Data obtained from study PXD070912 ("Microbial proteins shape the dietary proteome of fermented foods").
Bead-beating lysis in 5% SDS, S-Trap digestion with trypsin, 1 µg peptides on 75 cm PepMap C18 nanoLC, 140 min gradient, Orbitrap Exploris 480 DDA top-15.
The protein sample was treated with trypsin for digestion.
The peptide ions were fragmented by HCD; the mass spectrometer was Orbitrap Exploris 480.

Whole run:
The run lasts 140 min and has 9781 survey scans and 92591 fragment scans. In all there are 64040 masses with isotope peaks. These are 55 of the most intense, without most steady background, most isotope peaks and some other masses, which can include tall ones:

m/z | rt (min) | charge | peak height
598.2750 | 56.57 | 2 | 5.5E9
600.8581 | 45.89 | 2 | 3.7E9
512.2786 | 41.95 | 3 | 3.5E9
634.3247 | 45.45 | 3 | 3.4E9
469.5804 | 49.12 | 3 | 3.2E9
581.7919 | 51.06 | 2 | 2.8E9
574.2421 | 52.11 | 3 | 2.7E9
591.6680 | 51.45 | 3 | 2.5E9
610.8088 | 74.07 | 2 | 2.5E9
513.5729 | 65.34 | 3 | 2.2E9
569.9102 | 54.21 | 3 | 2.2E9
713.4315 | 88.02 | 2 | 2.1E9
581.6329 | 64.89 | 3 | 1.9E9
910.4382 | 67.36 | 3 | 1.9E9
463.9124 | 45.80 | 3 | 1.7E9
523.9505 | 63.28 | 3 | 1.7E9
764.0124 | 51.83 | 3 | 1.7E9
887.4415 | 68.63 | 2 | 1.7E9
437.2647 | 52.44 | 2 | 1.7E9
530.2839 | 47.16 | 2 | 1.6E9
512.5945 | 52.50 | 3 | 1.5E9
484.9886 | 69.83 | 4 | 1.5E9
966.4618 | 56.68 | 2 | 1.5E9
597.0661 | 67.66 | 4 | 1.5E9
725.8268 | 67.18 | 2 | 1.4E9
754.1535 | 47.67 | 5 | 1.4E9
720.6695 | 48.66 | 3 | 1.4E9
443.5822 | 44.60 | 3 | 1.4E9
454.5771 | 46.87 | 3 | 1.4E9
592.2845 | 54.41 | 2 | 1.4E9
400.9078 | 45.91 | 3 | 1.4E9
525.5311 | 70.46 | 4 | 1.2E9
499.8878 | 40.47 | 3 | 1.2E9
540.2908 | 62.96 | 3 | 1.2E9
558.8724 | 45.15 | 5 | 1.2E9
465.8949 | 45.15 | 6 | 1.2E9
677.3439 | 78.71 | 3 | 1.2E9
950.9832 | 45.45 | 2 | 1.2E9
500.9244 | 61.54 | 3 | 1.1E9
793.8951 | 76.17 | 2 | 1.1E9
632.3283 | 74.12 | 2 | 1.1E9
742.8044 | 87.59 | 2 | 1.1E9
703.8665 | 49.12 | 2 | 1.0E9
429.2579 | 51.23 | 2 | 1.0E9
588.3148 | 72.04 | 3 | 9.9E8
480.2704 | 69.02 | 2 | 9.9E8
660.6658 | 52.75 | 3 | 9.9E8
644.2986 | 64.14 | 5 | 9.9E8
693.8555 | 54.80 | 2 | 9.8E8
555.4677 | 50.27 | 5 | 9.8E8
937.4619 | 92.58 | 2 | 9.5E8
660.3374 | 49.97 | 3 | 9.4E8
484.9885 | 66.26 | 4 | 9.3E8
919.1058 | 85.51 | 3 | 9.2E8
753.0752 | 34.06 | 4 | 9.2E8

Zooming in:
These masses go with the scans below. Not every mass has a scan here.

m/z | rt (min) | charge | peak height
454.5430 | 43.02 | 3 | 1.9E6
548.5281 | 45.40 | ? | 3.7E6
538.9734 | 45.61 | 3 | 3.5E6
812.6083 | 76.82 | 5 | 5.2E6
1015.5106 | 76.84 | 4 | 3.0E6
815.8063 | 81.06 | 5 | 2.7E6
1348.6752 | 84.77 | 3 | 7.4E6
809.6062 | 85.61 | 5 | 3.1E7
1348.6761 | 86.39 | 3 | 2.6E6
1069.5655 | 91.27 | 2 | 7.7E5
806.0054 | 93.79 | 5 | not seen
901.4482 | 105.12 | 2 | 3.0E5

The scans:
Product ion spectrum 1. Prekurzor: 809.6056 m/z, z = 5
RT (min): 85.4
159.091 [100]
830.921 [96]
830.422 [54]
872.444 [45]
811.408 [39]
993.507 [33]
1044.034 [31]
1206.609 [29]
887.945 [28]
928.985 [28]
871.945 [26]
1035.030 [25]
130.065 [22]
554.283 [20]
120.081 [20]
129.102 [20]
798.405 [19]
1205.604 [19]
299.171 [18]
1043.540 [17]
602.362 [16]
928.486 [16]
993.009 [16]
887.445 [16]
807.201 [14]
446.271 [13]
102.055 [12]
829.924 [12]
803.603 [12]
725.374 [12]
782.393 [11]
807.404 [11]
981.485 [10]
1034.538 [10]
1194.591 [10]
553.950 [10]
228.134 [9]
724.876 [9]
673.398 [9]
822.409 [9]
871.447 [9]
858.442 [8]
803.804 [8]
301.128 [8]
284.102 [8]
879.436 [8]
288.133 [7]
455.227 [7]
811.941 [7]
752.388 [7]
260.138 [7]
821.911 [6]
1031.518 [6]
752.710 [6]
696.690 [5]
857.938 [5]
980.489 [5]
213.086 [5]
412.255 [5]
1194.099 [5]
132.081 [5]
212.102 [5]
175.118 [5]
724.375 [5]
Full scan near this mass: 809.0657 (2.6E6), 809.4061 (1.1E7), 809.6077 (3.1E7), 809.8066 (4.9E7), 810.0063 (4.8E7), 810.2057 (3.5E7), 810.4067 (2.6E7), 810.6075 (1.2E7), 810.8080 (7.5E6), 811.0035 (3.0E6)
Peptide candidates:
- LNALKPDN[Deamidated]RIESEGGFIETWNPNNKPFQC[Carbamidomethyl]AGVALSR (prob. 80%)
Assignments: 159.091 -> W immonium, 872.444 -> b16^2 iso1, 993.507 -> b18^2 iso1, 1044.034 -> b19^2 iso1, 928.985 -> b17^2 iso1, 871.945 -> b16^2, 120.081 -> F immonium, 798.405 -> b15^2, 1205.604 -> y11, 299.171 -> b3, 1043.540 -> b19^2, 602.362 -> y6, 928.486 -> b17^2, 993.009 -> b18^2, 446.271 -> y4, 102.055 -> E immonium, 829.924 -> y15^2, 228.134 -> b2, 673.398 -> y7, 412.255 -> b4, 175.118 -> y1, 724.375 -> y13^2

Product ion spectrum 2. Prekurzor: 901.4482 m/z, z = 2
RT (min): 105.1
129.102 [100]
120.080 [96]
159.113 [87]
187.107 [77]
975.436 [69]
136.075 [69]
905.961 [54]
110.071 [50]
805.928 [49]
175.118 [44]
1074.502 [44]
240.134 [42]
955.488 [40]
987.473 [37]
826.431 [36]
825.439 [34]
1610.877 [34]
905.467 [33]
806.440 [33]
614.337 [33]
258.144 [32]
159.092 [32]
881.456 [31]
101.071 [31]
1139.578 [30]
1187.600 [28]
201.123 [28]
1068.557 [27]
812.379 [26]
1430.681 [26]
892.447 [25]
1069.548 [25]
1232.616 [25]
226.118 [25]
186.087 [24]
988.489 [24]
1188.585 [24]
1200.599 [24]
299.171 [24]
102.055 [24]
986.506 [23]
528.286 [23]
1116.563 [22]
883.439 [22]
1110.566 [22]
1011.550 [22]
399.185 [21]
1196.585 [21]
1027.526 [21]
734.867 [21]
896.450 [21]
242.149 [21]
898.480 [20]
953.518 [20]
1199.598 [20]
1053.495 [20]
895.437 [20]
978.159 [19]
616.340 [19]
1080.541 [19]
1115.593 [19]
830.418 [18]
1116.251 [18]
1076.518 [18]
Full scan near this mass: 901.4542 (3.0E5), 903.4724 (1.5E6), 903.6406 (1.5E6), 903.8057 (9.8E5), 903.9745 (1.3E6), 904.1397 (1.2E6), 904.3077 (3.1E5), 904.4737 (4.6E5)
Peptide candidates:
- GTVIDQLVYC[Carbamidomethyl]INSYR with an M+1 precursor (prob. 99%)
Assignments: 975.436 -> y7, 136.075 -> Y immonium, 175.118 -> y1, 1074.502 -> y8, 240.134 -> b3-H2O, 258.144 -> b3, 101.071 -> Q immonium, 1187.600 -> y9, 812.379 -> y6, 1430.681 -> y11, 892.447 -> precursor-NH3^2

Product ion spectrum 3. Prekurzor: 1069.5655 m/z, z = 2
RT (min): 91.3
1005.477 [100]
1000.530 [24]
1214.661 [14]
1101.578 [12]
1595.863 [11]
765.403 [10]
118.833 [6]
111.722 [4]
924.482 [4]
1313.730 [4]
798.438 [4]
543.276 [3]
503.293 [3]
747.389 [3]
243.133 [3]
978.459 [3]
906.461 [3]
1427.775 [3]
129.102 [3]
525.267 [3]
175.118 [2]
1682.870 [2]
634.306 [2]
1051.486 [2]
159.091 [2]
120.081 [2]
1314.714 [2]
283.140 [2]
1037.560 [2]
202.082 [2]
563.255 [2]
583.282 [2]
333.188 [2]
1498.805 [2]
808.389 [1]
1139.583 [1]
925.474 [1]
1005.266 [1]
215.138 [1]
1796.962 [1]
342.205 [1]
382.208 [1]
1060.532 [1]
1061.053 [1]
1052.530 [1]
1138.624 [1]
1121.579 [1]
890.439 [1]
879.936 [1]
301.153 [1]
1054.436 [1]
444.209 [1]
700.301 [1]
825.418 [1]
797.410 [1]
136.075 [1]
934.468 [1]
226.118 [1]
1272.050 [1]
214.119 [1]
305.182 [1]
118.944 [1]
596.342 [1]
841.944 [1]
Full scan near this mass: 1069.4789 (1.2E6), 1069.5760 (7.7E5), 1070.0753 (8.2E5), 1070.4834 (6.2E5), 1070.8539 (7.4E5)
Peptide candidates:
- ELVNSPANVLTPGVLAEEASK (prob. 99%)
Assignments: 1000.530 -> y10, 1214.661 -> y12, 1101.578 -> y11, 1595.863 -> y16, 924.482 -> b9, 1313.730 -> y13, 798.438 -> y16^2, 543.276 -> b5, 747.389 -> y7, 243.133 -> b2, 906.461 -> b9-H2O, 1427.775 -> y14, 129.102 -> y1-H2O, 525.267 -> b5-H2O, 1682.870 -> y17, 634.306 -> y6, 283.140 -> PAN internal, 1037.560 -> b10, 1498.805 -> y15, 808.389 -> b8-NH3, 215.138 -> a2, 1796.962 -> y18, 342.205 -> b3, 382.208 -> PANV internal, 1061.053 -> precursor-NH3^2, 1138.624 -> b11, 1121.579 -> b11-NH3, 301.153 -> VNS internal, 825.418 -> b8, 797.410 -> a8, 305.182 -> y3, 596.342 -> PANVLT internal, 841.944 -> y17^2

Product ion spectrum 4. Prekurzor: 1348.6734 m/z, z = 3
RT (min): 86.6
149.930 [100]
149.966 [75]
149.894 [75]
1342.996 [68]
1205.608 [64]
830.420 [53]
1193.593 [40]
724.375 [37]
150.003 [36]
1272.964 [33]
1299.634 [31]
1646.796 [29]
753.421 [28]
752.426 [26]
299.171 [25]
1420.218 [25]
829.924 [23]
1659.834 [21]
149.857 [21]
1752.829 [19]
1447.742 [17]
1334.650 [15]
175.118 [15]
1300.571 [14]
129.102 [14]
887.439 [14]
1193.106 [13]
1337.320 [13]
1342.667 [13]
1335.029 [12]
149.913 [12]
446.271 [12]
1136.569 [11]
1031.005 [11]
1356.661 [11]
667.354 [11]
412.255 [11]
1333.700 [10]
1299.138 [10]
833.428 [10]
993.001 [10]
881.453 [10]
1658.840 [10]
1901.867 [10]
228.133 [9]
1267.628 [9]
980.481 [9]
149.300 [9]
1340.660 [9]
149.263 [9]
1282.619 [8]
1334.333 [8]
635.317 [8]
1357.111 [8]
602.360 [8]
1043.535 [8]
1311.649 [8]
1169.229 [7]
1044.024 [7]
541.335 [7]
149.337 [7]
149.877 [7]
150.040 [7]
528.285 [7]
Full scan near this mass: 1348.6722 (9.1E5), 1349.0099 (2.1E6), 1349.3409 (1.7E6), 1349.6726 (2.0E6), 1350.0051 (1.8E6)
Peptide candidates:
- LNALKPDNRIESEGGFIETWNPN[Deamidated]NKPFQC[Carbamidomethyl]AGVALSR (prob. 25%)
- LNALKPDNRIESEGGFIETWN[Deamidated]PNNKPFQC[Carbamidomethyl]AGVALSR (prob. 10%)
Assignments for the first candidate: 1342.996 -> precursor-NH3^3, 1205.608 -> y11, 830.420 -> y15^2, 724.375 -> y13^2, 1272.964 -> y34^3, 1646.796 -> y29^2, 752.426 -> b7, 299.171 -> b3, 1420.218 -> b25^2, 1659.834 -> y15, 1752.829 -> y31^2, 1447.742 -> y13, 175.118 -> y1, 887.439 -> y16^2, 1193.106 -> b21^2, 1342.667 -> precursor-H2O^3, 446.271 -> y4, 1031.005 -> y18^2, 667.354 -> y12^2, 412.255 -> b4, 1333.700 -> y12, 1299.138 -> b23^2, 833.428 -> y8, 228.133 -> b2, 980.481 -> y17^2, 1282.619 -> y23^2, 602.360 -> y6

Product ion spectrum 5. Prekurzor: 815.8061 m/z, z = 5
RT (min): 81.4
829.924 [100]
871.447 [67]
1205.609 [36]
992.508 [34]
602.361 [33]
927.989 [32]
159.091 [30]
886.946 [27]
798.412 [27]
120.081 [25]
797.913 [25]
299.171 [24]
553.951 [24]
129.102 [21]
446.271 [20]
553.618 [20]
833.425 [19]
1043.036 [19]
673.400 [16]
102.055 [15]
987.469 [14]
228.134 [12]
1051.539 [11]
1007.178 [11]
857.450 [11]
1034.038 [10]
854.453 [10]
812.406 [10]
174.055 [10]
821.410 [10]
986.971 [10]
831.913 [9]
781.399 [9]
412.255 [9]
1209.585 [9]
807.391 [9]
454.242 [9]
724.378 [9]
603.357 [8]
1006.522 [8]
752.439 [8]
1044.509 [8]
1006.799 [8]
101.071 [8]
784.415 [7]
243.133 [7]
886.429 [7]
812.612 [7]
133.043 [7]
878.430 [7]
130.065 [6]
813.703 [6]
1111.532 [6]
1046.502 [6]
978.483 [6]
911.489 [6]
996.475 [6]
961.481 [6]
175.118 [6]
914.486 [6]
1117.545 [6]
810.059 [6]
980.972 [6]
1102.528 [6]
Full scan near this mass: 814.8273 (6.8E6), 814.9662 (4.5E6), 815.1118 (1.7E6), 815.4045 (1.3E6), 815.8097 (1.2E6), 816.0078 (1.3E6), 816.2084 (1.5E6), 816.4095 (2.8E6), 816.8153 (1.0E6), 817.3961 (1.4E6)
Peptide candidates:
- LNALKPDNRIESEGGFIETW[Dioxidation]NPNNKPFQC[Carbamidomethyl]AGVALSR (prob. 90%)
Assignments: 829.924 -> y15^2, 871.447 -> b16^2, 1205.609 -> y11, 992.508 -> b18^2, 602.361 -> y6, 927.989 -> b17^2, 159.091 -> W immonium, 886.946 -> y16^2, 798.412 -> b15^2 iso1, 120.081 -> F immonium, 797.913 -> b15^2, 299.171 -> b3, 553.951 -> y15^3 iso1, 446.271 -> y4, 553.618 -> y15^3, 833.425 -> y8, 1043.036 -> b19^2, 673.400 -> y7, 102.055 -> E immonium, 987.469 -> y17-NH3^2, 228.134 -> b2, 812.406 -> precursor-NH3^5, 821.410 -> y15-NH3^2, 986.971 -> y17-H2O^2, 781.399 -> y14^2, 412.255 -> b4, 454.242 -> PNNK internal, 724.378 -> y13^2, 101.071 -> Q immonium, 243.133 -> IE internal, 812.612 -> precursor-NH3^5 iso1, 133.043 -> C(cam) immonium, 878.430 -> y16-NH3^2, 1046.502 -> y18^2, 961.481 -> y9, 175.118 -> y1

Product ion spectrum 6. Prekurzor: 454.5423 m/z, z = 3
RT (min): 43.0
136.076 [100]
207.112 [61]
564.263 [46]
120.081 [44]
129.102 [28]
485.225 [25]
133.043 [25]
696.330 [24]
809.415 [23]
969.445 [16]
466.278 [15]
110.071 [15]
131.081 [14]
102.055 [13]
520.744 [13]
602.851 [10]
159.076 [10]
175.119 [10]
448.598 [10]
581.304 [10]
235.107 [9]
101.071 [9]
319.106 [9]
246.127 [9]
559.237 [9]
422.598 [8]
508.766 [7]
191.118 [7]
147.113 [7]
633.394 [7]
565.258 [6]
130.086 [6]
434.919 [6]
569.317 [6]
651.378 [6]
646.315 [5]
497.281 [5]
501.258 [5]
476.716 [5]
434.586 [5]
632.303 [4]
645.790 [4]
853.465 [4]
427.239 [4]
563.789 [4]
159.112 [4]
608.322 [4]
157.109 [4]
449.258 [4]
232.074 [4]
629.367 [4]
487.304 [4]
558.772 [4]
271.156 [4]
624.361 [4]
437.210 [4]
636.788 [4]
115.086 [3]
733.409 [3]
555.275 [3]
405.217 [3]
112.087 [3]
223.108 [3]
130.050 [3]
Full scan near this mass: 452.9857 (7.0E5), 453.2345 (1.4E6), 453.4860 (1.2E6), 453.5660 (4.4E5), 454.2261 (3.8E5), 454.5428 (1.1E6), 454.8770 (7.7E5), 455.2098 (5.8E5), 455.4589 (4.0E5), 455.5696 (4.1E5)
Peptide candidates:
- AYSAC[Carbamidomethyl]LDDYRK (prob. 99%)
Assignments: 136.076 -> Y immonium, 207.112 -> a2, 564.263 -> y9^2, 129.102 -> y1-H2O, 485.225 -> y7^2, 133.043 -> C(cam) immonium, 696.330 -> y5, 809.415 -> y6, 969.445 -> y7, 466.278 -> y3, 131.081 -> SA-CO internal, 520.744 -> y8^2, 159.076 -> SA internal, 581.304 -> y4, 235.107 -> b2, 319.106 -> SAC[Carbamidomethyl] internal, 147.113 -> y1, 130.086 -> y1-NH3, 476.716 -> y7-NH3^2, 645.790 -> y10^2, 232.074 -> AC[Carbamidomethyl] internal, 636.788 -> y10-H2O^2, 112.087 -> R-NH3 immonium

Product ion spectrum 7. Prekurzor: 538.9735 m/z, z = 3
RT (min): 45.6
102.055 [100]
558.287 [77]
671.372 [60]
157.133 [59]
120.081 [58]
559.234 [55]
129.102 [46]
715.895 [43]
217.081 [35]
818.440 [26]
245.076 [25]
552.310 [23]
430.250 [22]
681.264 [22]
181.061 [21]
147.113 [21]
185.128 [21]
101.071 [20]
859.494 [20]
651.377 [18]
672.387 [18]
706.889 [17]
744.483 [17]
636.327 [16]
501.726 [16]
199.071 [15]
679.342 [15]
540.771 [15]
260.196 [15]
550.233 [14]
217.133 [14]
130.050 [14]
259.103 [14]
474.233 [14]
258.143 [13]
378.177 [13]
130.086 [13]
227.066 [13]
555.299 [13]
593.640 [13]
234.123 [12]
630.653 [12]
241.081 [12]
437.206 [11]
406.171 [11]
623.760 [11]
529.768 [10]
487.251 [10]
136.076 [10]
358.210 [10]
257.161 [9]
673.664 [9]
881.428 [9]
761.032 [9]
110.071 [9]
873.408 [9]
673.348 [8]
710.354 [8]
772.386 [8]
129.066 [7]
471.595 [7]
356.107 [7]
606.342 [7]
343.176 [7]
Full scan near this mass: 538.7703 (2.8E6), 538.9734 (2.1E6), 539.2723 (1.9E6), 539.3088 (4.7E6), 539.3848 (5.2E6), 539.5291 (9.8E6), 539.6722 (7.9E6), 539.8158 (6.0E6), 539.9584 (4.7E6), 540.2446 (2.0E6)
Peptide candidates:
- AIEGKDSAVGKLGELK (prob. 90%)
Assignments: 102.055 -> E immonium, 157.133 -> a2, 129.102 -> y1-H2O, 715.895 -> y14^2, 147.113 -> y1, 185.128 -> b2, 651.377 -> y13^2, 706.889 -> y14-H2O^2, 260.196 -> y2, 130.086 -> y1-NH3, 772.386 -> b8

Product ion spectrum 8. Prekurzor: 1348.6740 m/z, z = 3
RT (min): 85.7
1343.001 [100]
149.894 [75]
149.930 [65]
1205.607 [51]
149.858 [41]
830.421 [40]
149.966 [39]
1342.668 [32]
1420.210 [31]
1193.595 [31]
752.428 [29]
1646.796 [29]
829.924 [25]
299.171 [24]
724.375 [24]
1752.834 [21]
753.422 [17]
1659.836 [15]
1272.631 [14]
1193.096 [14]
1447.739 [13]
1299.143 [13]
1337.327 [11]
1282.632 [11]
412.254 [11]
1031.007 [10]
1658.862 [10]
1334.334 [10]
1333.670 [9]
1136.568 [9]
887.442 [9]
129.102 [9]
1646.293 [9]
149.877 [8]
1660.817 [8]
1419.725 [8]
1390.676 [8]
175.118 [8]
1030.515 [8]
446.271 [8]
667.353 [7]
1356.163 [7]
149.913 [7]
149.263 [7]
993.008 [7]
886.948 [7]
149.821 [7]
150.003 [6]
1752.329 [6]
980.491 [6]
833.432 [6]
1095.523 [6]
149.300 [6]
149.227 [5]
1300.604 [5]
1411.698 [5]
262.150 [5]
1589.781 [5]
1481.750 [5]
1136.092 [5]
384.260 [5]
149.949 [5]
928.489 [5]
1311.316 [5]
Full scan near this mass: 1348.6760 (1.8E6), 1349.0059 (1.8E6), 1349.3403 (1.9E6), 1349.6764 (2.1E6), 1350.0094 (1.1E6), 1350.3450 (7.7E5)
Relative to scan 5, the neutral mass is about 30.99 Da lighter. Shared peaks include that scan's b3, b4, y1, y4, y8, y11 and y13^2. Moved by the same mass, divided by the ion's charge: scan 5's y18^2 to 1031.007.
Peptide candidates:
- LNALKPDNRIESEGGFIETWNPN[Deamidated]NKPFQC[Carbamidomethyl]AGVALSR (prob. 90%)
Assignments: 1343.001 -> precursor-NH3^3, 1205.607 -> y11, 830.421 -> y15^2, 1342.668 -> precursor-H2O^3, 1420.210 -> b25^2, 1193.595 -> b21^2 iso1, 752.428 -> b7, 1646.796 -> y29^2, 299.171 -> b3, 724.375 -> y13^2, 1752.834 -> y31^2, 1659.836 -> y15, 1193.096 -> b21^2, 1447.739 -> y13, 1299.143 -> b23^2, 1282.632 -> y23^2, 412.254 -> b4, 1031.007 -> y18^2, 887.442 -> y16^2, 1390.676 -> y25^2, 175.118 -> y1, 446.271 -> y4, 667.353 -> y12^2, 1356.163 -> b24^2, 980.491 -> y17^2, 833.432 -> y8, 1095.523 -> y19^2, 1411.698 -> b25-NH3^2, 262.150 -> y2, 1589.781 -> y28^2, 1136.092 -> b20^2, 384.260 -> a4

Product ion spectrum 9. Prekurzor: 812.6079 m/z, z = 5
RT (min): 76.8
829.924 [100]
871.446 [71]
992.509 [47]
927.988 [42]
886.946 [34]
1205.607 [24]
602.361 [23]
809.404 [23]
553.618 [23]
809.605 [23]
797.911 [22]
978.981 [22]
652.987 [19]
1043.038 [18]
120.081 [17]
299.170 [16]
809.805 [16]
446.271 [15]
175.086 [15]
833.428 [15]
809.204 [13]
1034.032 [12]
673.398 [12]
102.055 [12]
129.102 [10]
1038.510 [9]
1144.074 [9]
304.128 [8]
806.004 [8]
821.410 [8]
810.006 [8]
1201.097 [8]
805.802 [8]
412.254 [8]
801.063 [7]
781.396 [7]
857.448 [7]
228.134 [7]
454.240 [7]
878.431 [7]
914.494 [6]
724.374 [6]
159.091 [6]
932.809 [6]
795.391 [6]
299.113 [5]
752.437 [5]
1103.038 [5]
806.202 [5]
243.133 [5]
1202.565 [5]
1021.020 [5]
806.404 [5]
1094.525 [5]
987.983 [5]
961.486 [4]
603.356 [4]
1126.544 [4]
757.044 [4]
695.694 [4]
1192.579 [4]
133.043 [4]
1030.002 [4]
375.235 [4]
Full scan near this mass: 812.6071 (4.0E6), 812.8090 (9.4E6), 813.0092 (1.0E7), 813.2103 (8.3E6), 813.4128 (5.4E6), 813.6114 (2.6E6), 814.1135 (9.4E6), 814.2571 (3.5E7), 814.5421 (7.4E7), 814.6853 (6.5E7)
Against scan 8, this peptide measures about 15.00 Da heavier. Shared peaks include scan 8's b3, b4, y4, y8, y11 and y13^2. Moved by the same mass, divided by the ion's charge: that scan's y17^2 to 987.983, y18^2 to 1038.510.
Peptide candidates:
- LNALKPDNRIESEGGFIETW[Oxidation]NPNNKPFQC[Carbamidomethyl]AGVALSR (prob. 90%)
Assignments: 829.924 -> y15^2, 871.446 -> b16^2, 992.509 -> b18^2, 927.988 -> b17^2, 886.946 -> y16^2, 1205.607 -> y11, 602.361 -> y6, 809.404 -> precursor-NH3^5 iso1, 553.618 -> y15^3, 809.605 -> precursor-NH3^5 iso2, 797.911 -> b15^2, 978.981 -> y17-H2O^2, 1043.038 -> b19^2, 120.081 -> F immonium, 299.170 -> b3, 809.805 -> precursor-NH3^5 iso3, 446.271 -> y4, 833.428 -> y8, 809.204 -> precursor-NH3^5, 1034.032 -> b19-H2O^2, 673.398 -> y7, 102.055 -> E immonium, 1038.510 -> y18^2, 1144.074 -> b20^2, 304.128 -> TW[Oxidation] internal, 821.410 -> y15-NH3^2, 1201.097 -> b21^2, 412.254 -> b4, 801.063 -> b21^3, 781.396 -> y14^2, 228.134 -> b2, 454.240 -> PNNK internal, 878.431 -> y16-NH3^2, 724.374 -> y13^2, 159.091 -> W immonium, 243.133 -> IE internal, 987.983 -> y17^2, 961.486 -> y9, 695.694 -> b19^3, 1192.579 -> b21-NH3^2, 133.043 -> C(cam) immonium, 1030.002 -> y18-NH3^2, 375.235 -> y3

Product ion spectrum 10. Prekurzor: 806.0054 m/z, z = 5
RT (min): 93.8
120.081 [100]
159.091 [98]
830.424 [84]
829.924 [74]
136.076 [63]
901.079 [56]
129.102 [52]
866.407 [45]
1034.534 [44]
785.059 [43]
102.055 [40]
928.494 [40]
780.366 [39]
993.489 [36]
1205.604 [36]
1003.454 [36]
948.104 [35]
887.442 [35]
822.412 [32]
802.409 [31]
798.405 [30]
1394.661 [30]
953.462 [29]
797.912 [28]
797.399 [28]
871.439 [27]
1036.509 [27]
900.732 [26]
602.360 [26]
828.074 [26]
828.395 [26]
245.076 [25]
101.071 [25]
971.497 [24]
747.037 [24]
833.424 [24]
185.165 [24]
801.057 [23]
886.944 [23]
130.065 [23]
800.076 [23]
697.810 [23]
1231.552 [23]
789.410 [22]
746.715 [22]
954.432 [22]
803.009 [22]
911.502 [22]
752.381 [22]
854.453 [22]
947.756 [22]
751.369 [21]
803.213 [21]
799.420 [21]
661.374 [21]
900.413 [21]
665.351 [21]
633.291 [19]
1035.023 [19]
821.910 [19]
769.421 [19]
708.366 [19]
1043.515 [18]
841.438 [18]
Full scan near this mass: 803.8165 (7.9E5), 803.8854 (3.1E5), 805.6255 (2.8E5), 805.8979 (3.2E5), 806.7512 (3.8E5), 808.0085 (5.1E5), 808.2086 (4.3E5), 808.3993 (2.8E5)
Peptide candidates: no reliable match

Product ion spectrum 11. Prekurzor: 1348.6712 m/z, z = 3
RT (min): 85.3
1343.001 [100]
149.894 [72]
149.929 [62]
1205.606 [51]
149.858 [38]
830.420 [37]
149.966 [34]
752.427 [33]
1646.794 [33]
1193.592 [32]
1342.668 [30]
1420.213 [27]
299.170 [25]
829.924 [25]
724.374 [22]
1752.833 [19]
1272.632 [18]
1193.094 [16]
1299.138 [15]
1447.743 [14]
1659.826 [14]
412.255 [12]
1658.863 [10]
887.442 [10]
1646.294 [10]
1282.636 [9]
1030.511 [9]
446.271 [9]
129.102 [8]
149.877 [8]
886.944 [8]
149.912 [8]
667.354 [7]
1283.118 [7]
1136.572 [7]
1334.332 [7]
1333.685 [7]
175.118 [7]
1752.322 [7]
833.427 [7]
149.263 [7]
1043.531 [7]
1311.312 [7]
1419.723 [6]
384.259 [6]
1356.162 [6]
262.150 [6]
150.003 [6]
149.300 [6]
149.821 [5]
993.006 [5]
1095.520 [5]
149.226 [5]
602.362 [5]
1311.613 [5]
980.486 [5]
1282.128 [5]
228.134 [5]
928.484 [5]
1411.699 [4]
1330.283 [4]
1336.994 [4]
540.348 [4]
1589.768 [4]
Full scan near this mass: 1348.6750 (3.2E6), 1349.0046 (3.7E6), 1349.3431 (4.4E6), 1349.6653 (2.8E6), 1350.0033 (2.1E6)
Same precursor as scan 8 and at about the same time. A modification may sit on another residue here, which would move the fragments between the two sites. Shared peaks include that scan's y4, y8, y11, y12^2, y13, y13^2, y29^2 and y31^2.
Peptide candidates:
- LNALKPDN[Deamidated]RIESEGGFIETWNPNNKPFQC[Carbamidomethyl]AGVALSR (prob. 55%)
- LNALKPDNRIESEGGFIETWNPN[Deamidated]NKPFQC[Carbamidomethyl]AGVALSR (prob. 30%)
Assignments for the first candidate: 1343.001 -> precursor-NH3^3, 1205.606 -> y11, 830.420 -> y15^2 iso1, 752.427 -> b7, 1646.794 -> y29^2, 1193.592 -> b21^2, 1342.668 -> precursor-H2O^3, 1420.213 -> b25^2, 299.170 -> b3, 829.924 -> y15^2, 724.374 -> y13^2, 1752.833 -> y31^2, 1299.138 -> b23^2, 1447.743 -> y13, 412.255 -> b4, 887.442 -> y16^2 iso1, 1282.636 -> y23^2 iso1, 1030.511 -> y18^2, 446.271 -> y4, 886.944 -> y16^2, 667.354 -> y12^2, 1136.572 -> b20^2, 175.118 -> y1, 833.427 -> y8, 1043.531 -> b19^2, 384.259 -> a4, 1356.162 -> b24^2, 262.150 -> y2, 993.006 -> b18^2, 602.362 -> y6, 1282.128 -> y23^2, 228.134 -> b2, 928.484 -> b17^2, 1411.699 -> b25-NH3^2, 540.348 -> b5

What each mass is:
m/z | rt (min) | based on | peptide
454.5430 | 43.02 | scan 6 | AYSAC[Carbamidomethyl]LDDYRK
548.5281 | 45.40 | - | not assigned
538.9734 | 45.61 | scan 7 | AIEGKDSAVGKLGELK
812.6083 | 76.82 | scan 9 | LNALKPDNRIESEGGFIETW[Oxidation]NPNNKPFQC[Carbamidomethyl]AGVALSR
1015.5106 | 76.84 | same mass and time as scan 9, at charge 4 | LNALKPDNRIESEGGFIETW[Oxidation]NPNNKPFQC[Carbamidomethyl]AGVALSR
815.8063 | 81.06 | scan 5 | LNALKPDNRIESEGGFIETW[Dioxidation]NPNNKPFQC[Carbamidomethyl]AGVALSR
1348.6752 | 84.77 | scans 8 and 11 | LNALKPDNRIESEGGFIETWNPN[Deamidated]NKPFQC[Carbamidomethyl]AGVALSR
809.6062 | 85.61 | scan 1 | LNALKPDN[Deamidated]RIESEGGFIETWNPNNKPFQC[Carbamidomethyl]AGVALSR (uncertain)
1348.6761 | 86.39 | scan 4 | LNALKPDNRIESEGGFIETWNPN[Deamidated]NKPFQC[Carbamidomethyl]AGVALSR (only a guess)
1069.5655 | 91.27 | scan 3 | ELVNSPANVLTPGVLAEEASK
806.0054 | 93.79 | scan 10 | not assigned
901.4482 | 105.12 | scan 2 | GTVIDQLVYC[Carbamidomethyl]INSYR with an M+1 precursor